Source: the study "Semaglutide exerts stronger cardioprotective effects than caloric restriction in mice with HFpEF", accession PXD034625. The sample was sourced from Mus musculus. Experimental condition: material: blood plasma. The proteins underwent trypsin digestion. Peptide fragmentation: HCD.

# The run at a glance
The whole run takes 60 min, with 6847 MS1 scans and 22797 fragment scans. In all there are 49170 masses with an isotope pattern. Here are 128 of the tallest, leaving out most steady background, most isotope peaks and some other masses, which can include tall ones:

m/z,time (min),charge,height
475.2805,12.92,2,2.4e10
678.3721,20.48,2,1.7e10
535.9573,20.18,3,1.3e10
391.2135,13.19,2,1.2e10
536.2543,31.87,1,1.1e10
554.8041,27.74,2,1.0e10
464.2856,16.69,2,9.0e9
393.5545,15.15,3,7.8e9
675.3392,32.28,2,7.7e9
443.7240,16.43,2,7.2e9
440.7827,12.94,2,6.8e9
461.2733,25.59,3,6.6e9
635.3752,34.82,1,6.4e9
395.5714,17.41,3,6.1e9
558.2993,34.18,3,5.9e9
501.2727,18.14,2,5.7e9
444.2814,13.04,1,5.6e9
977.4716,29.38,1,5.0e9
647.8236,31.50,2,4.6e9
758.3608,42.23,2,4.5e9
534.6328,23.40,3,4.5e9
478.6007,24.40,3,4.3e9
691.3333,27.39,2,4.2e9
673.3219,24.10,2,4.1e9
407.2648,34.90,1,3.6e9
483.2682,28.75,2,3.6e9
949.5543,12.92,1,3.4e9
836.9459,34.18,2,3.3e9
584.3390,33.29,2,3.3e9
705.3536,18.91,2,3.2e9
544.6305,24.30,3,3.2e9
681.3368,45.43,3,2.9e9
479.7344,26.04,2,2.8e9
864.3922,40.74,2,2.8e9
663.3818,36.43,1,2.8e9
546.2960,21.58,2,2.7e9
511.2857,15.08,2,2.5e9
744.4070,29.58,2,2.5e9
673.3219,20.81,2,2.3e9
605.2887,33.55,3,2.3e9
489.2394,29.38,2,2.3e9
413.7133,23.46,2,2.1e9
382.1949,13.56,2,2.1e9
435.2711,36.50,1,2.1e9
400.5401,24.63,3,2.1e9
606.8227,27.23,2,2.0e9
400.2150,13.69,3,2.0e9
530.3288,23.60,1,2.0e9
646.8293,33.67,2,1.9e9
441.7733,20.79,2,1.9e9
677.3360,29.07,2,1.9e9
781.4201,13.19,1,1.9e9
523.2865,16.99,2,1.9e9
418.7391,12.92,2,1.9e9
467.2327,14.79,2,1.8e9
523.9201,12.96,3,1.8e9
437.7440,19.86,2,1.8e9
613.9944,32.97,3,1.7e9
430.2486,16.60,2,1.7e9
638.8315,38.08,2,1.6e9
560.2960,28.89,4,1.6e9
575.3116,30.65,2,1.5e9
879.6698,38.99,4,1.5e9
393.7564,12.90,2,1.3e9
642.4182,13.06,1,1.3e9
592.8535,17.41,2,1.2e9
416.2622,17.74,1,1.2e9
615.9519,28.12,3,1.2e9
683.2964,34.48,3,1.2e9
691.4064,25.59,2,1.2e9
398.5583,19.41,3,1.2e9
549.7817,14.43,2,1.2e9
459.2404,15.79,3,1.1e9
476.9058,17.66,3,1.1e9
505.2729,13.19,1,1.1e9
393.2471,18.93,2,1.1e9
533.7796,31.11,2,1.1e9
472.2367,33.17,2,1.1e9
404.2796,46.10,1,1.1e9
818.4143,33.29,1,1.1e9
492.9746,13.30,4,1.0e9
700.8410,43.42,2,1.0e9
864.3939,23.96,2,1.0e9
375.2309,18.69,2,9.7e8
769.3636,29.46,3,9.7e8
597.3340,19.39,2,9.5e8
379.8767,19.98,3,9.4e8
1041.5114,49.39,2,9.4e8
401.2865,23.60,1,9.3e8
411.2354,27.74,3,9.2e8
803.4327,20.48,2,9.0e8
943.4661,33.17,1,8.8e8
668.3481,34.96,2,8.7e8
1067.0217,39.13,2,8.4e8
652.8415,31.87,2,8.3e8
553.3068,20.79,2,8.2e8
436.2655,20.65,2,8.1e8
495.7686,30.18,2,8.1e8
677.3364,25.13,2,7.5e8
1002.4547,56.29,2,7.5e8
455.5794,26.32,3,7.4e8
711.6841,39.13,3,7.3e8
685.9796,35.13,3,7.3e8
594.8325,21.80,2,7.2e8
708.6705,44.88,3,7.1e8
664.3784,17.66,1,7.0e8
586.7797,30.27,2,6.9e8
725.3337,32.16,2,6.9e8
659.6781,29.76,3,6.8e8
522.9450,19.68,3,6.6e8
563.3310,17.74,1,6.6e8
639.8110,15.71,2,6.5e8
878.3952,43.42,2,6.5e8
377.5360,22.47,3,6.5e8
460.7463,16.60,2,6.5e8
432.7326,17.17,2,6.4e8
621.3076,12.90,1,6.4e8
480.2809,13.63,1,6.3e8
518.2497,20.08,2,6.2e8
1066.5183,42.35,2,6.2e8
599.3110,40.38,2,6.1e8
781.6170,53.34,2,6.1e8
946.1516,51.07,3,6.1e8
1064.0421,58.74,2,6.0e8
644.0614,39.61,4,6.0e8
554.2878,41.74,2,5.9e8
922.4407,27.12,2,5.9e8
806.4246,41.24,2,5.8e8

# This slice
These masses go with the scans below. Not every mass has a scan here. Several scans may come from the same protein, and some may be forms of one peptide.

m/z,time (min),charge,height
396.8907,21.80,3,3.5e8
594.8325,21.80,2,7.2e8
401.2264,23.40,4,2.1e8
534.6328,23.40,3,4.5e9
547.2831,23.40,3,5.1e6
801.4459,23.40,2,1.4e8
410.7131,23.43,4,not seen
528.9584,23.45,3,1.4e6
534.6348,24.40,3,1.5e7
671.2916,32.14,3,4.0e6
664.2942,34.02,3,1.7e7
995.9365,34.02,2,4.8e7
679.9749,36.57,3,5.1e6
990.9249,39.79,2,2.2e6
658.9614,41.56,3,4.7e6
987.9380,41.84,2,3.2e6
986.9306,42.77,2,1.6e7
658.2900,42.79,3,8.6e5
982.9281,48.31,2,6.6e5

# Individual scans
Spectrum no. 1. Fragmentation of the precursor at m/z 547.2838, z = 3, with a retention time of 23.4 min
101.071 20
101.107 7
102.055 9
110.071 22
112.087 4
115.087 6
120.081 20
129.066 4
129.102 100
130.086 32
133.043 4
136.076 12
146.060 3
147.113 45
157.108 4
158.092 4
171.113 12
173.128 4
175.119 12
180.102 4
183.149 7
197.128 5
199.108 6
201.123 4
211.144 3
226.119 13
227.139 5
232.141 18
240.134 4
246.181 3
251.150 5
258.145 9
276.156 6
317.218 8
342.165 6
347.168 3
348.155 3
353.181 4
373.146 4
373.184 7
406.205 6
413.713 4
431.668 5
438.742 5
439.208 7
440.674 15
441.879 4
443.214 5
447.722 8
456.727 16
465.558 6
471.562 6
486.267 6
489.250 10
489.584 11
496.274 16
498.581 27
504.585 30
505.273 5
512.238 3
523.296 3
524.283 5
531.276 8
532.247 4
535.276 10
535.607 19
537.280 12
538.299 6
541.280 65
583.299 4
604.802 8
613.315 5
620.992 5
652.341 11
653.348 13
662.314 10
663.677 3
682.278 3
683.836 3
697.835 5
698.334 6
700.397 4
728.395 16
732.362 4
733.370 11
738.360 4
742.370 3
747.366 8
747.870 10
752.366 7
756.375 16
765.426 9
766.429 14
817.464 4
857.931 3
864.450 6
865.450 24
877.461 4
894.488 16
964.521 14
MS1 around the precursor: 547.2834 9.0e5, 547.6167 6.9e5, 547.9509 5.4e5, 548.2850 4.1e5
Assigned peaks: none made
Putative IDs: no peptide assigned

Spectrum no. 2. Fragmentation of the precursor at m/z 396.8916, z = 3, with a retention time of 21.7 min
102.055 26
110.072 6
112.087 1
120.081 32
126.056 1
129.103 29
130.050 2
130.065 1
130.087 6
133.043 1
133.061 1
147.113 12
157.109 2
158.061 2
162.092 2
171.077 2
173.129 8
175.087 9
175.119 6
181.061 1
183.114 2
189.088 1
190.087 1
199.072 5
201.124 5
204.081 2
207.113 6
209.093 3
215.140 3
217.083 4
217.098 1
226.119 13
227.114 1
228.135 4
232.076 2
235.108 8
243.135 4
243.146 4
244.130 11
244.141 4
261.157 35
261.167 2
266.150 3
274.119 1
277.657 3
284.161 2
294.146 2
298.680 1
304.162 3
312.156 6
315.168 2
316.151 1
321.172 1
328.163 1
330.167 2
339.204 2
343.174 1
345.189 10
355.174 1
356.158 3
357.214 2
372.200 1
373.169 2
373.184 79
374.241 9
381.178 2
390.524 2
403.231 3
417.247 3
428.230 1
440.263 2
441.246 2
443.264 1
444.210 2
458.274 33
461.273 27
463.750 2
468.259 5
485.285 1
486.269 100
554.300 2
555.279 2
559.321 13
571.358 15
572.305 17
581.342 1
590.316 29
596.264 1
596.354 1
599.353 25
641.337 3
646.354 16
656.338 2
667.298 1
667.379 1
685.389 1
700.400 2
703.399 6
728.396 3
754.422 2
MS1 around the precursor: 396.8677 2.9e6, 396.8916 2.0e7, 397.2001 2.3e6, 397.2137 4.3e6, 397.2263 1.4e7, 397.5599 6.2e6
Assigned peaks: 147.113 (y_1), 261.157 (y_2), 374.241 (y_3), 461.273 (y_4), 590.316 (y_5), 703.399 (y_6), 244.141 (b_2), 373.184 (b_3), 486.269 (b_4), 599.353 (b_5), 728.396 (b_6), 129.103 (y_1-18), 130.087 (y_1-17), 243.146 (y_2-18), 244.130 (y_2-17), 357.214 (y_3-17), 443.264 (y_4-18), 572.305 (y_5-18), 685.389 (y_6-18), 227.114 (b_2-17), 355.174 (b_3-18), 356.158 (b_3-17), 468.259 (b_4-18), 581.342 (b_5-18), 345.189 (a_3), 458.274 (a_4), 571.358 (a_5), 700.400 (a_6), 173.129 (int(SL-28)), 183.114 (int(SL-18)), 189.088 (int(SE-28)), 199.072 (int(SE-18)), 201.124 (int(SL)), 215.140 (int(EL-28)), 217.083 (int(SE)), 228.135 (int(LN)), 243.135 (int(EL)), 312.156 (int(SEL-18)), 315.168 (int(SLN)), 330.167 (int(SEL)), 444.210 (int(ESLN)), 102.055 (imm. E), 112.087 (imm. R-17)
Putative IDs:
1. RSELLESLNK (confidence 99%)
Protein: Pregnancy zone protein (Pzp, Q61838)

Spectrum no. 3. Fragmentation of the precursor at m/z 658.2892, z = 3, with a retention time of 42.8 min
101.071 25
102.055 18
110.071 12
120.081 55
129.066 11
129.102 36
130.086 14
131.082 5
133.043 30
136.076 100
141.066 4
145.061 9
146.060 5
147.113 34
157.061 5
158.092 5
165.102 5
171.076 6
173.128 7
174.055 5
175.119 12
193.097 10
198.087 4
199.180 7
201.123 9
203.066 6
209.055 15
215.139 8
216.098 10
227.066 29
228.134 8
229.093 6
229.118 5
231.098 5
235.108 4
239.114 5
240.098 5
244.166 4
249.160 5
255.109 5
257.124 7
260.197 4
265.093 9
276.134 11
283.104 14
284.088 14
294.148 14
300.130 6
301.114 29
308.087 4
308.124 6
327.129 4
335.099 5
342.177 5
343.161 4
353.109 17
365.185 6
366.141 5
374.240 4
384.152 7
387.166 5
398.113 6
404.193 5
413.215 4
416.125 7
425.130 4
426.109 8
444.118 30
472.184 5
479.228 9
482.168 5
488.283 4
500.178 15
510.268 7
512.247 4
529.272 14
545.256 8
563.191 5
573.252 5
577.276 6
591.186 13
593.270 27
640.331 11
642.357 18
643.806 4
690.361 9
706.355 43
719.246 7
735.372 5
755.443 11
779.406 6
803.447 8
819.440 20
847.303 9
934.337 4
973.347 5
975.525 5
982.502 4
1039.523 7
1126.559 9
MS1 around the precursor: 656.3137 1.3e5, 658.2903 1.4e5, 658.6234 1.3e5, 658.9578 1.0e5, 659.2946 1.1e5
Assigned peaks: 147.113 (y_1), 294.148 (y_2), 365.185 (y_3), 479.228 (y_4), 593.270 (y_5), 706.355 (y_6), 819.440 (y_7), 982.502 (y_8), 1039.523 (y_9), 1126.559 (y_10), 227.066 (b_2), 284.088 (b_3), 444.118 (b_4), 591.186 (b_5), 719.246 (b_6), 847.303 (b_7), 934.337 (b_8), 129.102 (y_1-18), 130.086 (y_1-17), 529.272 (y_5-64), 642.357 (y_6-64), 755.443 (y_7-64), 975.525 (y_9-64), 209.055 (b_2-18), 426.109 (b_4-18), 973.347 (b_9-18), 102.055 (a_1), 416.125 (a_4), 563.191 (a_5), 145.061 (int(SG)), 198.087 (int(QS-18)), 216.098 (int(QS)), 228.134 (int(LN)), 229.093 (int(NN)), 257.124 (int(QQ)), 276.134 (int(FQ)), 300.130 (int(NNA)), 308.124 (int(SGY)), 342.177 (int(LNN)), 404.193 (int(FQQ)), 413.215 (int(LNNA)), 101.071 (imm. Q), 120.081 (imm. F), 133.043 (imm. C(cam)), 136.076 (imm. Y)
Putative IDs:
1. EN(-17.03)GC(+57.02)FQQSGYLLNNAM(+15.99)K (confidence 75%)
Protein: Pregnancy zone protein (Pzp, Q61838), if the peptide is right

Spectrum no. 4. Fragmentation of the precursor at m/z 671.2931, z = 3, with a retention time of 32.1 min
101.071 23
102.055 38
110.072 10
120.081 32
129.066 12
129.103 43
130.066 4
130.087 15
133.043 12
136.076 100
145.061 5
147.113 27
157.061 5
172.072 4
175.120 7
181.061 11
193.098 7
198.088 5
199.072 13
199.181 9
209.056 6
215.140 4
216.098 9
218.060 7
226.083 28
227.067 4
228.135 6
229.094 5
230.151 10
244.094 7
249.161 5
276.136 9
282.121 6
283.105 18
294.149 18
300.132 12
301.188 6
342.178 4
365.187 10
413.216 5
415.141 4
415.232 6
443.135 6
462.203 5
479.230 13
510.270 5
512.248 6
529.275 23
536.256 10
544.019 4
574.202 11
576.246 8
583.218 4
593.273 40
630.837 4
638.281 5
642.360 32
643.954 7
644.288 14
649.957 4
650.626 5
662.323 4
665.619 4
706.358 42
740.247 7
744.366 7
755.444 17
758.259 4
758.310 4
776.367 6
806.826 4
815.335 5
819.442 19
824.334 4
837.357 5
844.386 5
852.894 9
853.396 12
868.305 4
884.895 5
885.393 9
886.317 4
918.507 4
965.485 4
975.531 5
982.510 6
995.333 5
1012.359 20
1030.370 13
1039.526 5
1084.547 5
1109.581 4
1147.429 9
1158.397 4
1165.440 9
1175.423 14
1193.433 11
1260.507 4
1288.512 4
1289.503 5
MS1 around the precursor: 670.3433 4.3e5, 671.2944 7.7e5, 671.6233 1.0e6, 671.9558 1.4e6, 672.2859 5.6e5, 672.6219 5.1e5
Assigned peaks: none made
Putative IDs: not identified

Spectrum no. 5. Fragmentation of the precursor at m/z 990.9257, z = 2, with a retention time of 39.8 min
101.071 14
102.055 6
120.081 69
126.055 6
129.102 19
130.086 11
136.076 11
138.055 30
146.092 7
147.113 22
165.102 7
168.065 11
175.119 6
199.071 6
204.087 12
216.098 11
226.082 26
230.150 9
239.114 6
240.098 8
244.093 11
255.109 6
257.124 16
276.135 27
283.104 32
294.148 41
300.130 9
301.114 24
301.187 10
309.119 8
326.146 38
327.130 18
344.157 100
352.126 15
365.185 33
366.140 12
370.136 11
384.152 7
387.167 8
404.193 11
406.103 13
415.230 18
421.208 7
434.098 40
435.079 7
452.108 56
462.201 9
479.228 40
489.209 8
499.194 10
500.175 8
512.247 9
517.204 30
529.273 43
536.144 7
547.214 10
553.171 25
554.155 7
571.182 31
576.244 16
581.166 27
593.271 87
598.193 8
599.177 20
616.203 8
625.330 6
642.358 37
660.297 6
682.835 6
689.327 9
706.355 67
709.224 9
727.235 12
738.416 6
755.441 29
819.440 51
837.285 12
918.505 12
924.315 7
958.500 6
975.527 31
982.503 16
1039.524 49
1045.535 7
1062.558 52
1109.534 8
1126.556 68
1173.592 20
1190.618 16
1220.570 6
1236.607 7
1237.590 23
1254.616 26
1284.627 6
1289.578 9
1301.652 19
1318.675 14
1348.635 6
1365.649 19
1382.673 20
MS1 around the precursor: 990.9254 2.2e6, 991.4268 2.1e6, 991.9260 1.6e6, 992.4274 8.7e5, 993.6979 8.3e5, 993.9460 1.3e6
Assigned peaks: 147.113 (y_1), 294.148 (y_2), 365.185 (y_3), 479.228 (y_4), 593.271 (y_5), 706.355 (y_6), 819.440 (y_7), 982.503 (y_8), 1039.524 (y_9), 1126.556 (y_10), 1254.616 (y_11), 1382.673 (y_12), 244.093 (b_2), 301.114 (b_3), 452.108 (b_4), 599.177 (b_5), 727.235 (b_6), 129.102 (y_1-18), 130.086 (y_1-17), 230.150 (y_2-64), 301.187 (y_3-64), 415.230 (y_4-64), 462.201 (y_4-17), 529.273 (y_5-64), 576.244 (y_5-17), 642.358 (y_6-64), 689.327 (y_6-17), 755.441 (y_7-64), 918.505 (y_8-64), 975.527 (y_9-64), 1062.558 (y_10-64), 1109.534 (y_10-17), 1190.618 (y_11-64), 1236.607 (y_11-18), 1237.590 (y_11-17), 1318.675 (y_12-64), 1365.649 (y_12-17), 682.835 (y_12-18^2), 226.082 (b_2-18), 283.104 (b_3-18), 434.098 (b_4-18), 435.079 (b_4-17), 581.166 (b_5-18), 709.224 (b_6-18), 837.285 (b_7-18), 924.315 (b_8-18), 102.055 (a_1), 216.098 (a_2), 571.182 (a_5), 257.124 (int(QQ)), 276.135 (int(FQ)), 300.130 (int(NNA)), 326.146 (int(QQS-18)), 344.157 (int(QQS)), 404.193 (int(FQQ)), 421.208 (int(SGYL)), 101.071 (imm. Q), 120.081 (imm. F), 136.076 (imm. Y)
Putative IDs:
1. ENGC(+47.98)FQQSGYLLNNAM(+15.99)K (confidence 90%)
Protein: Pregnancy zone protein (Pzp, Q61838)

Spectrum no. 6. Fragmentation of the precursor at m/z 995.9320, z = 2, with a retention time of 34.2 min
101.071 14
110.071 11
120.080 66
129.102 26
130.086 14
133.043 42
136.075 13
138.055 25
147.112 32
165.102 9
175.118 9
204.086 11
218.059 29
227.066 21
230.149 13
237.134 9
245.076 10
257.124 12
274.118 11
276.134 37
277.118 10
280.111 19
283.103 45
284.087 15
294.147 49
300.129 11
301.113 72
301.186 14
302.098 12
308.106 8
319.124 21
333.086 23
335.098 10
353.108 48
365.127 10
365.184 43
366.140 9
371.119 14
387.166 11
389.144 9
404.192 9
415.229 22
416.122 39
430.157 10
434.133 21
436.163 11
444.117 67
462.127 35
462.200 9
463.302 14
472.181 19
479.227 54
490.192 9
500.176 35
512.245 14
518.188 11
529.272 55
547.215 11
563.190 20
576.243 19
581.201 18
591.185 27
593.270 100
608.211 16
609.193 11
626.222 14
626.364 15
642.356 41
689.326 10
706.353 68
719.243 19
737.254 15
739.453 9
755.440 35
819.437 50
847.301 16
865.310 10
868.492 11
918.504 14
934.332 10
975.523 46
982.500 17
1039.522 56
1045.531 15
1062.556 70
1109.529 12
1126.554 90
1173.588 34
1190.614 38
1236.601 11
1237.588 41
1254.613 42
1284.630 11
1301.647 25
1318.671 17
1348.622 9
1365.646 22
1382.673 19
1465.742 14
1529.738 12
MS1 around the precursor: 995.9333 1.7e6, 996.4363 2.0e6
Relative to scan 5, this peptide measures about 10.01 Da heavier. The peaks in common include scan 5's y_5, y_6, y_7, y_8, y_9, y_10, y_11 and y_12. Moved by the same mass: that scan's b_4 to 462.127, b_5 to 609.193, b_6 to 737.254.
Assigned peaks: 147.112 (y_1), 294.147 (y_2), 365.184 (y_3), 479.227 (y_4), 593.270 (y_5), 706.353 (y_6), 819.437 (y_7), 982.500 (y_8), 1039.522 (y_9), 1126.554 (y_10), 1254.613 (y_11), 1382.673 (y_12), 1529.738 (y_13), 245.076 (b_2), 302.098 (b_3), 462.127 (b_4), 609.193 (b_5), 737.254 (b_6), 865.310 (b_7), 129.102 (y_1-18), 130.086 (y_1-17), 230.149 (y_2-64), 277.118 (y_2-17), 301.186 (y_3-64), 415.229 (y_4-64), 462.200 (y_4-17), 529.272 (y_5-64), 576.243 (y_5-17), 642.356 (y_6-64), 689.326 (y_6-17), 755.440 (y_7-64), 918.504 (y_8-64), 975.523 (y_9-64), 1062.556 (y_10-64), 1109.529 (y_10-17), 1190.614 (y_11-64), 1236.601 (y_11-18), 1237.588 (y_11-17), 1318.671 (y_12-64), 1365.646 (y_12-17), 1465.742 (y_13-64), 227.066 (b_2-18), 284.087 (b_3-18), 444.117 (b_4-18), 591.185 (b_5-18), 719.243 (b_6-18), 847.301 (b_7-18), 934.332 (b_8-18), 434.133 (a_4), 581.201 (a_5), 218.059 (int(GC(+57.02))), 257.124 (int(QQ)), 276.134 (int(FQ)), 280.111 (int(C(+57.02)F-28)), 300.129 (int(NNA)), 308.106 (int(C(+57.02)F)), 333.086 (int(N(+0.98)GC(+57.02))), 365.127 (int(GC(+57.02)F)), 404.192 (int(FQQ)), 436.163 (int(C(+57.02)FQ)), 101.071 (imm. Q), 120.080 (imm. F), 133.043 (imm. C(cam)), 136.075 (imm. Y)
Putative IDs:
1. EN(+0.98)GC(+57.02)FQQSGYLLNNAM(+15.99)K (confidence 98%)
Protein: Pregnancy zone protein (Pzp, Q61838)

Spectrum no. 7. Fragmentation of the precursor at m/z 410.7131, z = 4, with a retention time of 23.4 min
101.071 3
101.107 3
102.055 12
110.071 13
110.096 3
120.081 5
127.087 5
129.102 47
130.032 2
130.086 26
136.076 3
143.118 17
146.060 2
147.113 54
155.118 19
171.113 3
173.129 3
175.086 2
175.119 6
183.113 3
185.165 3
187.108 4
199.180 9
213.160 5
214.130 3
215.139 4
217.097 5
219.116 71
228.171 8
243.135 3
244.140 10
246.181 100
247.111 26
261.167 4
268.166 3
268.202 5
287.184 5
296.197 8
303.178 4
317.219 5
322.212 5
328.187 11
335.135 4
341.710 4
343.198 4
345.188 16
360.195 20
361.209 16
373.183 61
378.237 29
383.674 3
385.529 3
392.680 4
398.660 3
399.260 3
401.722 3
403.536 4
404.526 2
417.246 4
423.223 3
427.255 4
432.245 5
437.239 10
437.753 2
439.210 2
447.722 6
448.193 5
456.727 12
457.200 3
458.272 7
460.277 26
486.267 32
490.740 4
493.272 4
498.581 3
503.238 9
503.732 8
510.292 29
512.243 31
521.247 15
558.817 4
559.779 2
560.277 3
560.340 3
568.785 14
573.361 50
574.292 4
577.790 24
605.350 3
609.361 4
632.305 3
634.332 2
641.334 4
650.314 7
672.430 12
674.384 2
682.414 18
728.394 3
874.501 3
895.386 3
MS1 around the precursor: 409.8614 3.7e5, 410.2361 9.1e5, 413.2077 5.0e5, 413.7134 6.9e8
Compared with scan 2, the neutral mass is about 451.17 Da heavier. Shared peaks include scan 2's b_2, b_3, b_4 and y_1.
Assigned peaks: 147.113 (y_1), 246.181 (y_2), 317.219 (y_3), 432.245 (y_4), 560.340 (y_5), 674.384 (y_6), 874.501 (y_8), 437.753 (y_8^2), 521.247 (y_9^2), 577.790 (y_10^2), 385.529 (y_10^3), 634.332 (y_11^2), 423.223 (y_11^3), 244.140 (b_2), 373.183 (b_3), 486.267 (b_4), 383.674 (b_6^2), 403.536 (b_10^3), 498.581 (b_13^3), 129.102 (y_1-18), 130.086 (y_1-17), 228.171 (y_2-18), 512.243 (y_9-18^2), 568.785 (y_10-18^2), 345.188 (a_3), 458.272 (a_4), 101.107 (imm. K), 102.055 (imm. E)
Putative IDs:
1. RSELLESLNKDAVK plus a calcium ion in place of two protons (+37.947 Da), site not determined (confidence 90%)
Protein: Pregnancy zone protein (Pzp, Q61838)

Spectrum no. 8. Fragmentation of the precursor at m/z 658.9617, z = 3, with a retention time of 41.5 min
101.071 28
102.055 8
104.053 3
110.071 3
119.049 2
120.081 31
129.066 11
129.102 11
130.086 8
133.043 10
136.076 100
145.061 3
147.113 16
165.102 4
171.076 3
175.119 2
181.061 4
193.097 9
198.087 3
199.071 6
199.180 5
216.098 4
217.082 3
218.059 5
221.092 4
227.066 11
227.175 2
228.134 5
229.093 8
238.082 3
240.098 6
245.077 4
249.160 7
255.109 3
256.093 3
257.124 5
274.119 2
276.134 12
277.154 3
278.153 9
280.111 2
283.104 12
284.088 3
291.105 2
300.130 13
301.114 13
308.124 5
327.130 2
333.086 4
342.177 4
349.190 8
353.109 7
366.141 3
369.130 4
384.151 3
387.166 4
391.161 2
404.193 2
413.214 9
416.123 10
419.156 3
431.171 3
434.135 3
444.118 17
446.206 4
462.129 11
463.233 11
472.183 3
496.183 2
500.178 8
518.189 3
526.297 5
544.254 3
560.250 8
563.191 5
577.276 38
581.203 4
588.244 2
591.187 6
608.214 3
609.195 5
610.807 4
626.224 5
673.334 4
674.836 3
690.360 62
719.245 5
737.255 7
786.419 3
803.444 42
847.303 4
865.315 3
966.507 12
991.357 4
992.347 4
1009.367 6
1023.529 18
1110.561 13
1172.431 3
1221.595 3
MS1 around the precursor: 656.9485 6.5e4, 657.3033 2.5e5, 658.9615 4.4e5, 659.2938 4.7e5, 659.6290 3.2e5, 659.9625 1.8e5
Against scan 6, this peptide measures about 15.99 Da lighter. Recurring here: scan 6's b_2, b_4, b_5, b_6, b_7 and y_1. Moved by the same mass: scan 6's y_2 to 278.153, y_3 to 349.190, y_4 to 463.233, y_5 to 577.276, y_6 to 690.360.
Assigned peaks: 147.113 (y_1), 278.153 (y_2), 349.190 (y_3), 463.233 (y_4), 577.276 (y_5), 690.360 (y_6), 803.444 (y_7), 966.507 (y_8), 1023.529 (y_9), 1110.561 (y_10), 245.077 (b_2), 462.129 (b_4), 609.195 (b_5), 737.255 (b_6), 865.315 (b_7), 1009.367 (b_9), 1172.431 (b_10), 129.102 (y_1-18), 130.086 (y_1-17), 446.206 (y_4-17), 560.250 (y_5-17), 673.334 (y_6-17), 786.419 (y_7-17), 1221.595 (y_11-17), 610.807 (y_11-18^2), 674.836 (y_12-18^2), 227.066 (b_2-18), 284.088 (b_3-18), 444.118 (b_4-18), 591.187 (b_5-18), 719.245 (b_6-18), 847.303 (b_7-18), 991.357 (b_9-18), 992.347 (b_9-17), 102.055 (a_1), 217.082 (a_2), 434.135 (a_4), 581.203 (a_5), 145.061 (int(SG)), 193.097 (int(GY-28)), 198.087 (int(QS-18)), 199.180 (int(LL-28)), 216.098 (int(QS)), 218.059 (int(GC(+57.02))), 221.092 (int(GY)), 227.175 (int(LL)), 228.134 (int(LN)), 229.093 (int(NN)), 249.160 (int(YL-28)), 257.124 (int(QQ)), 276.134 (int(FQ)), 277.154 (int(YL)), 300.130 (int(NNA)), 308.124 (int(SGY)), 333.086 (int(N(+0.98)GC(+57.02))), 342.177 (int(LNN)), 404.193 (int(FQQ)), 413.214 (int(LNNA)), 431.171 (int(NNAM)), 101.071 (imm. Q), 104.053 (imm. M), 120.081 (imm. F), 133.043 (imm. C(cam)), 136.076 (imm. Y)
Putative IDs:
1. EN(+0.98)GC(+57.02)FQQSGYLLNNAMK (confidence 98%)
Protein: Pregnancy zone protein (Pzp, Q61838)

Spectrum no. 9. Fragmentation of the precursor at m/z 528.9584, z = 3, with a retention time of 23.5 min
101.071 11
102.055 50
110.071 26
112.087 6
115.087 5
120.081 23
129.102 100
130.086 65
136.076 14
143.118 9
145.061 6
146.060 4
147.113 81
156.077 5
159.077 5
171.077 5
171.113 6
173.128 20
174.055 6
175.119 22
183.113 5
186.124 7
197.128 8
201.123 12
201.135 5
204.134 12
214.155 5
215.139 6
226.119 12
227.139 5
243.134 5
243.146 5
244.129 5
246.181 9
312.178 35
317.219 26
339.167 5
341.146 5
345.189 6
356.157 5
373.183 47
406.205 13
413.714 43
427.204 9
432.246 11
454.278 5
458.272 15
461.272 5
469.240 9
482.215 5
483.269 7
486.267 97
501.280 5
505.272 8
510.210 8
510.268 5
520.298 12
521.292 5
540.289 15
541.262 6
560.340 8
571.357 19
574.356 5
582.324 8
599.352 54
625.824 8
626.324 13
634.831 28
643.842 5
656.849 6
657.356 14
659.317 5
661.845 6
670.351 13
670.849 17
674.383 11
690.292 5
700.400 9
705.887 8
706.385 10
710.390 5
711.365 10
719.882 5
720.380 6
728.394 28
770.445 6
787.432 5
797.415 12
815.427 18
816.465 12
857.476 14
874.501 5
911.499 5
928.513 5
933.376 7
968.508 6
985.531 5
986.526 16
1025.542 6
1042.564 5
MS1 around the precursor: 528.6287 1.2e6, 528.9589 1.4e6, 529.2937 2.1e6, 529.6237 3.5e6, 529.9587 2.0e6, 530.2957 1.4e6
Compared with scan 7, this peptide measures about 54.97 Da lighter. Recurring here: that scan's b_3, b_4, y_1, y_2, y_3, y_4 and y_5.
Assigned peaks: 147.113 (y_1), 246.181 (y_2), 317.219 (y_3), 432.246 (y_4), 560.340 (y_5), 657.356 (y_6), 770.445 (y_7), 857.476 (y_8), 373.183 (b_3), 486.267 (b_4), 599.352 (b_5), 728.394 (b_6), 815.427 (b_7), 928.513 (b_8), 634.831 (b_11^2), 670.351 (b_12^2), 719.882 (b_13^2), 129.102 (y_1-18), 130.086 (y_1-17), 968.508 (y_9-18), 356.157 (b_3-17), 469.240 (b_4-17), 582.324 (b_5-17), 710.390 (b_6-18), 711.365 (b_6-17), 797.415 (b_7-18), 625.824 (b_11-18^2), 345.189 (a_3), 458.272 (a_4), 571.357 (a_5), 700.400 (a_6), 787.432 (a_7), 143.118 (int(AV-28)), 171.113 (int(AV)), 173.128 (int(SL-28)), 183.113 (int(SL-18)), 201.123 (int(SL)), 215.139 (int(EL-28)), 226.119 (int(N(-17.03)K)), 243.134 (int(EL)), 244.129 (int(KD)), 341.146 (int(N(-17.03)KD)), 102.055 (imm. E), 112.087 (imm. R-17), 626.324 (b_11-18^2+i), 670.849 (b_12^2+i), 720.380 (b_13^2+i)
Putative IDs:
1. RSELLESLN(-17.03)KDAVK (confidence 70%)
Protein: Pregnancy zone protein (Pzp, Q61838), if the peptide is right

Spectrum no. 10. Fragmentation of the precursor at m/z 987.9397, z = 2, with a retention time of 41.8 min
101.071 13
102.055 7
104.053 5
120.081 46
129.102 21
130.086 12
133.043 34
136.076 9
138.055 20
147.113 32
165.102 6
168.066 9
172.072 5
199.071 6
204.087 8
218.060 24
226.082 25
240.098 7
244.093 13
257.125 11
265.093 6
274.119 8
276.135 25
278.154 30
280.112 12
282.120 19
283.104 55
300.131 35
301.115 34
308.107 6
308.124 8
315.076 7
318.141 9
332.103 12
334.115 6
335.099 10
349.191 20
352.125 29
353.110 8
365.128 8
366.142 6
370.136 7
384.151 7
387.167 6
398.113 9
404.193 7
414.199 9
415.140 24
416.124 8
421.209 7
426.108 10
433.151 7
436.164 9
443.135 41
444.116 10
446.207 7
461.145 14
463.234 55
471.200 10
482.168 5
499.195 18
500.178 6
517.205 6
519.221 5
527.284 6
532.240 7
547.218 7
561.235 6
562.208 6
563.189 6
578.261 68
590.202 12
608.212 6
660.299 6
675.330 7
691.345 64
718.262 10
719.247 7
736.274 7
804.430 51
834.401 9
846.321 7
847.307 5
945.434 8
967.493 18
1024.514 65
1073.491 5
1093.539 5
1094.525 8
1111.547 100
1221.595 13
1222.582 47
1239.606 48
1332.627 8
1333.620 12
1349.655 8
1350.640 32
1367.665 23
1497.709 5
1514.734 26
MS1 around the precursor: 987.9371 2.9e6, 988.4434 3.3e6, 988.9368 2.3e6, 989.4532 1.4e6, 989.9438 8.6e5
Same neutral mass as scan 8, in a different charge state and at about the same time. A modification may sit on another residue here, which would move the fragments between the two sites. Recurring here: scan 8's y_1, y_2, y_3 and y_4.
Assigned peaks: 147.113 (y_1), 278.154 (y_2), 349.191 (y_3), 463.234 (y_4), 578.261 (y_5), 691.345 (y_6), 804.430 (y_7), 967.493 (y_8), 1024.514 (y_9), 1111.547 (y_10), 1239.606 (y_11), 1367.665 (y_12), 1514.734 (y_13), 244.093 (b_2), 301.115 (b_3), 461.145 (b_4), 608.212 (b_5), 736.274 (b_6), 129.102 (y_1-18), 130.086 (y_1-17), 446.207 (y_4-17), 561.235 (y_5-17), 1093.539 (y_10-18), 1094.525 (y_10-17), 1221.595 (y_11-18), 1222.582 (y_11-17), 1349.655 (y_12-18), 1350.640 (y_12-17), 675.330 (y_12-18^2), 1497.709 (y_13-17), 226.082 (b_2-18), 283.104 (b_3-18), 443.135 (b_4-18), 444.116 (b_4-17), 590.202 (b_5-18), 718.262 (b_6-18), 719.247 (b_6-17), 846.321 (b_7-18), 847.307 (b_7-17), 102.055 (a_1), 433.151 (a_4), 172.072 (int(NG)), 218.060 (int(GC(+57.02))), 257.125 (int(QQ)), 276.135 (int(FQ)), 280.112 (int(C(+57.02)F-28)), 308.107 (int(C(+57.02)F)), 308.124 (int(SGY)), 332.103 (int(NGC(+57.02))), 365.128 (int(GC(+57.02)F)), 404.193 (int(FQQ)), 414.199 (int(LN(+0.98)NA)), 421.209 (int(SGYL)), 436.164 (int(C(+57.02)FQ)), 101.071 (imm. Q), 104.053 (imm. M), 120.081 (imm. F), 133.043 (imm. C(cam)), 136.076 (imm. Y)
Putative IDs:
1. ENGC(+57.02)FQQSGYLLN(+0.98)NAMK (confidence 98%)
Protein: Pregnancy zone protein (Pzp, Q61838)

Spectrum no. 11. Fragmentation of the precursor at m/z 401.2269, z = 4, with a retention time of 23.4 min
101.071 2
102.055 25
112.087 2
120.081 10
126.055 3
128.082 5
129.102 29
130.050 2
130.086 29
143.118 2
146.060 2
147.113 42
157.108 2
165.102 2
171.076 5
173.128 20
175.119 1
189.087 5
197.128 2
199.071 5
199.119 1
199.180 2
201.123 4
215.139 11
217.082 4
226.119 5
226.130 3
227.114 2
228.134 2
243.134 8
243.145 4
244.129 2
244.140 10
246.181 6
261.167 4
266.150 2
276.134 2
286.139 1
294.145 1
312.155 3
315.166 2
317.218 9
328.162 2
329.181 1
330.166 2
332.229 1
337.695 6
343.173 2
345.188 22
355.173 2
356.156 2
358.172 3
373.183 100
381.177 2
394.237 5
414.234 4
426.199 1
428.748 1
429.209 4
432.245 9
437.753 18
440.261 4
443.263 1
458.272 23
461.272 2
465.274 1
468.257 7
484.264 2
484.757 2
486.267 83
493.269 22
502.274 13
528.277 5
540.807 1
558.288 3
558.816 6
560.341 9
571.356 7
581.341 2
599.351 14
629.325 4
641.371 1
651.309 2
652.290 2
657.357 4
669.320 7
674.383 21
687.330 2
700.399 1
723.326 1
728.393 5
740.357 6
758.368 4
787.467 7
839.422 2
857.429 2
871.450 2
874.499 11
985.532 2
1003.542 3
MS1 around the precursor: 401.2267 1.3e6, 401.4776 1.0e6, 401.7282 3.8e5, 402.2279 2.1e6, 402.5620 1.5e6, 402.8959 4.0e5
Relative to scan 7, the neutral mass is about 37.94 Da lighter. Shared peaks include that scan's y_1, y_2, y_3, y_4, y_5, y_6, y_8 and y_8^2. Moved by the same mass, divided by the ion's charge: that scan's y_9^2 to 502.274, y_10^2 to 558.816.
Assigned peaks: 147.113 (y_1), 246.181 (y_2), 317.218 (y_3), 432.245 (y_4), 560.341 (y_5), 674.383 (y_6), 337.695 (y_6^2), 787.467 (y_7), 394.237 (y_7^2), 874.499 (y_8), 437.753 (y_8^2), 1003.542 (y_9), 502.274 (y_9^2), 558.816 (y_10^2), 244.140 (b_2), 373.183 (b_3), 486.267 (b_4), 599.351 (b_5), 728.393 (b_6), 129.102 (y_1-18), 130.086 (y_1-17), 414.234 (y_4-18), 657.357 (y_6-17), 329.181 (y_6-17^2), 428.748 (y_8-18^2), 985.532 (y_9-18), 493.269 (y_9-18^2), 226.130 (b_2-18), 227.114 (b_2-17), 355.173 (b_3-18), 356.156 (b_3-17), 468.257 (b_4-18), 581.341 (b_5-18), 345.188 (a_3), 458.272 (a_4), 571.356 (a_5), 700.399 (a_6), 173.128 (int(SL-28)), 189.087 (int(SE-28)), 199.071 (int(SE-18)), 201.123 (int(SL)), 215.139 (int(EL-28)), 217.082 (int(SE)), 228.134 (int(LN)), 243.134 (int(EL)), 243.145 (int(NK)), 244.129 (int(KD)), 286.139 (int(DAV)), 312.155 (int(SEL-18)), 315.166 (int(SLN)), 330.166 (int(SEL)), 358.172 (int(NKD)), 429.209 (int(NKDA)), 443.263 (int(SLNK)), 102.055 (imm. E), 112.087 (imm. R-17)
Putative IDs:
1. RSELLESLNKDAVK (confidence 99%)
Protein: Pregnancy zone protein (Pzp, Q61838)

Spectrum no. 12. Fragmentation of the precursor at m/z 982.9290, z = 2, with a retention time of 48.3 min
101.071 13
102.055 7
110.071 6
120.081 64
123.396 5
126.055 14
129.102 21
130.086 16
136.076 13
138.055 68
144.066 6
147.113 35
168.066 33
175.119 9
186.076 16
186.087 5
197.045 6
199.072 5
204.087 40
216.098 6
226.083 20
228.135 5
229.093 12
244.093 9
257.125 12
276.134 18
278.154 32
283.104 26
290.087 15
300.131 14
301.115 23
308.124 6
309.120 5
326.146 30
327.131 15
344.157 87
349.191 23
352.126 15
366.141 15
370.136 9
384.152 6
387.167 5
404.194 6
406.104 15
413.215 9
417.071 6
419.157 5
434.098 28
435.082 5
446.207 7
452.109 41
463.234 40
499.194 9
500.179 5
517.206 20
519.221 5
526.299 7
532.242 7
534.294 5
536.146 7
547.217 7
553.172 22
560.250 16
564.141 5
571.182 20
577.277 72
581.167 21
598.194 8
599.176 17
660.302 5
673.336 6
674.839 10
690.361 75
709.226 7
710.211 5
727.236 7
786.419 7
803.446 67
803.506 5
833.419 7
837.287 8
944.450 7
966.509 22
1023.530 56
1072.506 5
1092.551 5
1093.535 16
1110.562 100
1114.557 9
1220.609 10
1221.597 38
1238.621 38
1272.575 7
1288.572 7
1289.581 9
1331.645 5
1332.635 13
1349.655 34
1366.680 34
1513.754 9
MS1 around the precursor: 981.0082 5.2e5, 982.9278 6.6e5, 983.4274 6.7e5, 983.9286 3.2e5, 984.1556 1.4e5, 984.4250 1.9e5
Against scan 5, this peptide measures about 15.99 Da lighter. Recurring here: that scan's b_2, b_3, b_4, b_5, b_6 and y_1. Moved by the same mass: that scan's y_2 to 278.154, y_3 to 349.191, y_4 to 463.234, y_5 to 577.277, y_6 to 690.361.
Assigned peaks: 147.113 (y_1), 278.154 (y_2), 349.191 (y_3), 463.234 (y_4), 577.277 (y_5), 690.361 (y_6), 803.446 (y_7), 966.509 (y_8), 1023.530 (y_9), 1110.562 (y_10), 1238.621 (y_11), 1366.680 (y_12), 1513.754 (y_13), 244.093 (b_2), 301.115 (b_3), 452.109 (b_4), 599.176 (b_5), 727.236 (b_6), 129.102 (y_1-18), 130.086 (y_1-17), 446.207 (y_4-17), 560.250 (y_5-17), 673.336 (y_6-17), 786.419 (y_7-17), 1092.551 (y_10-18), 1093.535 (y_10-17), 1220.609 (y_11-18), 1221.597 (y_11-17), 1349.655 (y_12-17), 674.839 (y_12-18^2), 226.083 (b_2-18), 283.104 (b_3-18), 434.098 (b_4-18), 435.082 (b_4-17), 581.167 (b_5-18), 709.226 (b_6-18), 710.211 (b_6-17), 837.287 (b_7-18), 102.055 (a_1), 216.098 (a_2), 571.182 (a_5), 186.087 (int(NA)), 228.135 (int(LN)), 229.093 (int(NN)), 257.125 (int(QQ)), 276.134 (int(FQ)), 300.131 (int(NNA)), 308.124 (int(SGY)), 326.146 (int(QQS-18)), 344.157 (int(QQS)), 404.194 (int(FQQ)), 413.215 (int(LNNA)), 101.071 (imm. Q), 120.081 (imm. F), 136.076 (imm. Y)
Putative IDs:
1. ENGC(+47.98)FQQSGYLLNNAMK (confidence 90%)
Protein: Pregnancy zone protein (Pzp, Q61838)

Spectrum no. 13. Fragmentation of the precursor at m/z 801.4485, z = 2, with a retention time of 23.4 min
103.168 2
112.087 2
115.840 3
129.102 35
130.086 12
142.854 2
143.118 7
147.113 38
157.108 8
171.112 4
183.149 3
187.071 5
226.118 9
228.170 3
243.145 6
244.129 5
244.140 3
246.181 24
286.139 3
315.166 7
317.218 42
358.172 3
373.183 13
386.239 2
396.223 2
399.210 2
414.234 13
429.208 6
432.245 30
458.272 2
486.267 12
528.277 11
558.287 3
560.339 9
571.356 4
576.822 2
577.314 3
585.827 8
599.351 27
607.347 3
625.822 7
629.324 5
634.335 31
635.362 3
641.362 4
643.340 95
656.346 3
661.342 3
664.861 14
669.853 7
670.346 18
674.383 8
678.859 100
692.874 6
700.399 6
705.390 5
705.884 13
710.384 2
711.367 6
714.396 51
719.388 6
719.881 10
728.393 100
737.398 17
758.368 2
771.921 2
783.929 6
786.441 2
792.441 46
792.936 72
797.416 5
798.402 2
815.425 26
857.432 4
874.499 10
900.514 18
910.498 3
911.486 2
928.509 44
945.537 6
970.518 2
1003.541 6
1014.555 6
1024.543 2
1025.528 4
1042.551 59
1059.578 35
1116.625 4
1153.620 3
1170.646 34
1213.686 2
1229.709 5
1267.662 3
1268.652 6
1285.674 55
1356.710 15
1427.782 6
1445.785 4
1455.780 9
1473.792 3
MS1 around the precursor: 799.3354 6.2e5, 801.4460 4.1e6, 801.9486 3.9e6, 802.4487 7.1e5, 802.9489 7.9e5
The same neutral mass as scan 11, in a different charge state and at about the same time. The peaks in common include scan 11's y_1, y_2, y_3, y_4, y_5, y_6, y_8 and y_9.
Assigned peaks: 147.113 (y_1), 246.181 (y_2), 317.218 (y_3), 432.245 (y_4), 560.339 (y_5), 674.383 (y_6), 874.499 (y_8), 1003.541 (y_9), 1116.625 (y_10), 1229.709 (y_11), 1445.785 (y_13), 244.140 (b_2), 373.183 (b_3), 486.267 (b_4), 599.351 (b_5), 728.393 (b_6), 815.425 (b_7), 928.509 (b_8), 1042.551 (b_9), 1170.646 (b_10), 585.827 (b_10^2), 1285.674 (b_11), 643.340 (b_11^2), 1356.710 (b_12), 678.859 (b_12^2), 1455.780 (b_13), 129.102 (y_1-18), 130.086 (y_1-17), 228.170 (y_2-18), 414.234 (y_4-18), 1427.782 (y_13-18), 714.396 (y_13-18^2), 710.384 (b_6-18), 711.367 (b_6-17), 797.416 (b_7-18), 798.402 (b_7-17), 399.210 (b_7-18^2), 910.498 (b_8-18), 911.486 (b_8-17), 1024.543 (b_9-18), 1025.528 (b_9-17), 1153.620 (b_10-17), 576.822 (b_10-18^2), 577.314 (b_10-17^2), 1267.662 (b_11-18), 1268.652 (b_11-17), 634.335 (b_11-18^2), 669.853 (b_12-18^2), 670.346 (b_12-17^2), 719.388 (b_13-18^2), 719.881 (b_13-17^2), 458.272 (a_4), 571.356 (a_5), 700.399 (a_6), 900.514 (a_8), 1014.555 (a_9), 792.441 (p-18^2), 792.936 (p-17^2), 143.118 (int(AV-28)), 171.112 (int(AV)), 187.071 (int(DA)), 243.145 (int(NK)), 244.129 (int(KD)), 286.139 (int(DAV)), 315.166 (int(SLN)), 358.172 (int(NKD)), 429.208 (int(NKDA)), 112.087 (imm. R-17)
Putative IDs:
1. RSELLESLNKDAVK (confidence 99%)
Protein: Pregnancy zone protein (Pzp, Q61838)

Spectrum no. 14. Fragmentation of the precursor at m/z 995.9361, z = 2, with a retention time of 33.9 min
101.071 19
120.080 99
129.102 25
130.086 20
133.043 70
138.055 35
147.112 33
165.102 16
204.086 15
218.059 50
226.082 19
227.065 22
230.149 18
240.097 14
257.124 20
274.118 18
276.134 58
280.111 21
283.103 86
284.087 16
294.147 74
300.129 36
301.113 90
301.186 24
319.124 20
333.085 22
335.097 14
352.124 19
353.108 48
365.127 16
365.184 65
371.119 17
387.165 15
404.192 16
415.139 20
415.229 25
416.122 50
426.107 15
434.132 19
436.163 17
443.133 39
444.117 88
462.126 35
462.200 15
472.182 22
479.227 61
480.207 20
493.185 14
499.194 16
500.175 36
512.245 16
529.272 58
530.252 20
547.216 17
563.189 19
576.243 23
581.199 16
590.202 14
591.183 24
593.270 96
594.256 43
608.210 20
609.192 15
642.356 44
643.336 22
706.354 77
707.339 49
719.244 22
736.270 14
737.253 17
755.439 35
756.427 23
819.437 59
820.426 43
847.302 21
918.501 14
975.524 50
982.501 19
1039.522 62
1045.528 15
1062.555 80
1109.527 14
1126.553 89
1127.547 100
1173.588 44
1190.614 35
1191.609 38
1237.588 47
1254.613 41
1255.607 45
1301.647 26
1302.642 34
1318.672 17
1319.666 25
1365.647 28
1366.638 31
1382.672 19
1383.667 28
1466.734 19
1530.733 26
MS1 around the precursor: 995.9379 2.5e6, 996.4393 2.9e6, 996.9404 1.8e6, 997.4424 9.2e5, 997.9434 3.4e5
Same precursor as scan 6 and at about the same time. A modification may sit on another residue here, which would move the fragments between the two sites. The peaks in common include that scan's y_4, y_5, y_6, y_7, y_8, y_9, y_10 and y_11.
Assigned peaks: 147.112 (y_1), 294.147 (y_2), 365.184 (y_3), 479.227 (y_4), 593.270 (y_5), 706.354 (y_6), 819.437 (y_7), 982.501 (y_8), 1039.522 (y_9), 1126.553 (y_10), 1254.613 (y_11), 1530.733 (y_13), 301.113 (b_3), 608.210 (b_5), 737.253 (b_6), 129.102 (y_1-18), 130.086 (y_1-17), 230.149 (y_2-64), 301.186 (y_3-64), 415.229 (y_4-64), 462.200 (y_4-17), 529.272 (y_5-64), 576.243 (y_5-17), 642.356 (y_6-64), 755.439 (y_7-64), 918.501 (y_8-64), 975.524 (y_9-64), 1062.555 (y_10-64), 1109.527 (y_10-17), 1190.614 (y_11-64), 1237.588 (y_11-17), 1365.647 (y_12-18), 1366.638 (y_12-17), 226.082 (b_2-18), 227.065 (b_2-17), 283.103 (b_3-18), 284.087 (b_3-17), 443.133 (b_4-18), 444.117 (b_4-17), 590.202 (b_5-18), 591.183 (b_5-17), 719.244 (b_6-18), 847.302 (b_7-18), 218.059 (int(GC(+57.02))), 300.129 (int(NNA)), 365.127 (int(GC(+57.02)F)), 101.071 (imm. Q), 120.080 (imm. F), 133.043 (imm. C(cam)), 1127.547 (y_10+i), 1191.609 (y_11-64+i), 1255.607 (y_11+i)
Putative IDs:
1. ENGC(+57.02)FQ(+0.98)QSGYLLNNAM(+15.99)K (confidence 70%)
2. EN(+0.98)GC(+57.02)FQQSGYLLNNAM(+15.99)K (confidence 15%)
3. ENGC(+57.02)FQQ(+0.98)SGYLLNNAM(+15.99)K (confidence 10%)
Localization is not certain.
Protein: Pregnancy zone protein (Pzp, Q61838)

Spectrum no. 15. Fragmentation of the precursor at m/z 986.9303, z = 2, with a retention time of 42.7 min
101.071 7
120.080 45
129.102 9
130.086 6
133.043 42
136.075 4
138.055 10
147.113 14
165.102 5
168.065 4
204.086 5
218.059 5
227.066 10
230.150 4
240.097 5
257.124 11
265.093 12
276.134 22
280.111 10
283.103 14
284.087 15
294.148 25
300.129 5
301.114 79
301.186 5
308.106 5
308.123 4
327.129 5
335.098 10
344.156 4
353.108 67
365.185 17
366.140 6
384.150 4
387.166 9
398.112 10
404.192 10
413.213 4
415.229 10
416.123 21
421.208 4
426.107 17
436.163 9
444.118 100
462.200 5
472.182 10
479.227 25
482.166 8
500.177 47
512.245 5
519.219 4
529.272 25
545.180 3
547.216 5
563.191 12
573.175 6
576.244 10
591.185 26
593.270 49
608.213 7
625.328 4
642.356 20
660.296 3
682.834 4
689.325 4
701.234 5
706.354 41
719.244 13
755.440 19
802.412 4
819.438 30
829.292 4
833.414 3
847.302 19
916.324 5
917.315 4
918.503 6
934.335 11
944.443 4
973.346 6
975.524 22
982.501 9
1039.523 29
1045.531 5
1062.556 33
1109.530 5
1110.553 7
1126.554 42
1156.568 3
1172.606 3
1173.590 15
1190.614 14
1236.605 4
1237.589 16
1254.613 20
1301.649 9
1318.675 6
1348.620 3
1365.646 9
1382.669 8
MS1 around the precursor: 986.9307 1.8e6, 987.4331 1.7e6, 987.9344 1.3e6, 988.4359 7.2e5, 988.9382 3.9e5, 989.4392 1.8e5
Against scan 5, the neutral mass is about 7.99 Da lighter. Recurring here: that scan's y_5, y_6, y_7, y_8, y_9, y_10, y_11 and y_12. Moved by the same mass: scan 5's b_4 to 444.118, b_5 to 591.185, b_6 to 719.244.
Assigned peaks: 147.113 (y_1), 294.148 (y_2), 365.185 (y_3), 479.227 (y_4), 593.270 (y_5), 706.354 (y_6), 819.438 (y_7), 982.501 (y_8), 1039.523 (y_9), 1126.554 (y_10), 1254.613 (y_11), 1382.669 (y_12), 227.066 (b_2), 284.087 (b_3), 444.118 (b_4), 591.185 (b_5), 719.244 (b_6), 847.302 (b_7), 934.335 (b_8), 129.102 (y_1-18), 130.086 (y_1-17), 230.150 (y_2-64), 301.186 (y_3-64), 415.229 (y_4-64), 462.200 (y_4-17), 529.272 (y_5-64), 576.244 (y_5-17), 642.356 (y_6-64), 689.325 (y_6-17), 755.440 (y_7-64), 802.412 (y_7-17), 918.503 (y_8-64), 975.524 (y_9-64), 1062.556 (y_10-64), 1109.530 (y_10-17), 1190.614 (y_11-64), 1236.605 (y_11-18), 1237.589 (y_11-17), 1318.675 (y_12-64), 1365.646 (y_12-17), 682.834 (y_12-18^2), 426.107 (b_4-18), 573.175 (b_5-18), 701.234 (b_6-18), 829.292 (b_7-18), 916.324 (b_8-18), 917.315 (b_8-17), 973.346 (b_9-18), 416.123 (a_4), 563.191 (a_5), 218.059 (int(GC(+57.02))), 257.124 (int(QQ)), 276.134 (int(FQ)), 280.111 (int(C(+57.02)F-28)), 300.129 (int(NNA)), 308.106 (int(C(+57.02)F)), 308.123 (int(SGY)), 344.156 (int(QQS)), 404.192 (int(FQQ)), 413.213 (int(LNNA)), 421.208 (int(SGYL)), 436.163 (int(C(+57.02)FQ)), 101.071 (imm. Q), 120.080 (imm. F), 133.043 (imm. C(cam)), 136.075 (imm. Y)
Putative IDs:
1. EN(-17.03)GC(+57.02)FQQSGYLLNNAM(+15.99)K (confidence 70%)
Protein: Pregnancy zone protein (Pzp, Q61838), if the peptide is right

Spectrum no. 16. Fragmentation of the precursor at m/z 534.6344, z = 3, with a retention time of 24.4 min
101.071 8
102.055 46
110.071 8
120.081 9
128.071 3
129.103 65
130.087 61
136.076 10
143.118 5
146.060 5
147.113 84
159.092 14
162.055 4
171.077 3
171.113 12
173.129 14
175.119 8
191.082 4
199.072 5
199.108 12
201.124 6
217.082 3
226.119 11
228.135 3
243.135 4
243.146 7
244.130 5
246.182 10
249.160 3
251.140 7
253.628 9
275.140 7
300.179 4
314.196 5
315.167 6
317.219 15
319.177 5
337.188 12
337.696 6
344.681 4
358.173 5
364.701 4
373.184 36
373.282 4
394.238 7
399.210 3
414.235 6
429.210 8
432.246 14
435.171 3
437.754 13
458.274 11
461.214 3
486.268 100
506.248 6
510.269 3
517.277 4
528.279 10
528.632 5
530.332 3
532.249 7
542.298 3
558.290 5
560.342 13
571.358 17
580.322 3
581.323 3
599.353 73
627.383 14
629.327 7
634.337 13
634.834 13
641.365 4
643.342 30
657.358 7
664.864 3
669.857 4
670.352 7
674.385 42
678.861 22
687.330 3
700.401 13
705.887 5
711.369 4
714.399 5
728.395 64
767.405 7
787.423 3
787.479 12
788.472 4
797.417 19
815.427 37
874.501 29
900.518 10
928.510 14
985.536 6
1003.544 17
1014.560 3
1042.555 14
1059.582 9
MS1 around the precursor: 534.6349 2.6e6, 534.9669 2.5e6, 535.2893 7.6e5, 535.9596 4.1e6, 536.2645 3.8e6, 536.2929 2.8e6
The same neutral mass as scan 13, in a different charge state. Recurring here: that scan's y_1, y_2, y_3, y_4, y_5, y_6, y_8 and y_9.
Assigned peaks: 147.113 (y_1), 246.182 (y_2), 317.219 (y_3), 432.246 (y_4), 560.342 (y_5), 674.385 (y_6), 337.696 (y_6^2), 394.238 (y_7^2), 874.501 (y_8), 437.754 (y_8^2), 1003.544 (y_9), 373.184 (b_3), 486.268 (b_4), 599.353 (b_5), 300.179 (b_5^2), 728.395 (b_6), 364.701 (b_6^2), 815.427 (b_7), 928.510 (b_8), 1042.555 (b_9), 643.342 (b_11^2), 678.861 (b_12^2), 129.103 (y_1-18), 130.087 (y_1-17), 414.235 (y_4-18), 657.358 (y_6-17), 985.536 (y_9-18), 714.399 (y_13-18^2), 711.369 (b_6-17), 797.417 (b_7-18), 399.210 (b_7-18^2), 634.337 (b_11-18^2), 634.834 (b_11-17^2), 669.857 (b_12-18^2), 670.352 (b_12-17^2), 458.274 (a_4), 571.358 (a_5), 700.401 (a_6), 900.518 (a_8), 1014.560 (a_9), 528.632 (p-18^3), 143.118 (int(AV-28)), 171.113 (int(AV)), 173.129 (int(SL-28)), 199.072 (int(SE-18)), 201.124 (int(SL)), 217.082 (int(SE)), 228.135 (int(LN)), 243.135 (int(EL)), 243.146 (int(NK)), 244.130 (int(KD)), 315.167 (int(SLN)), 358.173 (int(NKD)), 429.210 (int(NKDA)), 102.055 (imm. E)
Putative IDs:
1. RSELLESLNKDAVK (confidence 99%)
Protein: Pregnancy zone protein (Pzp, Q61838)

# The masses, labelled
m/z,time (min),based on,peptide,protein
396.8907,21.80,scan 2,RSELLESLNK,Pzp
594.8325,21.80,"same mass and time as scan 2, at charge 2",RSELLESLNK,Pzp
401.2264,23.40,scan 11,RSELLESLNKDAVK,Pzp
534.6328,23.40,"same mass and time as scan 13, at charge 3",RSELLESLNKDAVK,Pzp
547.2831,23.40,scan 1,unknown,-
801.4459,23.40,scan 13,RSELLESLNKDAVK,Pzp
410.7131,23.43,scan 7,"RSELLESLNKDAVK, carrying a calcium ion in place of two protons (+37.947 Da) at an undetermined site",Pzp
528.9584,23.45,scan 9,RSELLESLN(-17.03)KDAVK (uncertain),"Pzp, if the peptide is right"
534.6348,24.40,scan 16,RSELLESLNKDAVK,Pzp
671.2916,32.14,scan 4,unknown,-
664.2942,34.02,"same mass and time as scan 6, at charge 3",EN(+0.98)GC(+57.02)FQQSGYLLNNAM(+15.99)K,Pzp
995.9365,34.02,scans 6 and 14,EN(+0.98)GC(+57.02)FQQSGYLLNNAM(+15.99)K,Pzp
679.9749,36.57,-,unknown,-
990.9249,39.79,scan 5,ENGC(+47.98)FQQSGYLLNNAM(+15.99)K,Pzp
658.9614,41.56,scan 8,EN(+0.98)GC(+57.02)FQQSGYLLNNAMK,Pzp
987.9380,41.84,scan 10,ENGC(+57.02)FQQSGYLLN(+0.98)NAMK,Pzp
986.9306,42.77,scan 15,EN(-17.03)GC(+57.02)FQQSGYLLNNAM(+15.99)K (uncertain),"Pzp, if the peptide is right"
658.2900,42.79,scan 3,EN(-17.03)GC(+57.02)FQQSGYLLNNAM(+15.99)K (uncertain),"Pzp, if the peptide is right"
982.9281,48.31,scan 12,ENGC(+47.98)FQQSGYLLNNAMK,Pzp

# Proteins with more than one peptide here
- Scans 2, 5, 6, 7, 8, 10, 11, 12, 13, 14 and 16: 3 peptides of Pregnancy zone protein (Pzp, Q61838). These scans cover residues 1089-1105 and 1175-1188 of its 1495 residues. Scans 3, 9 and 15 may belong here too.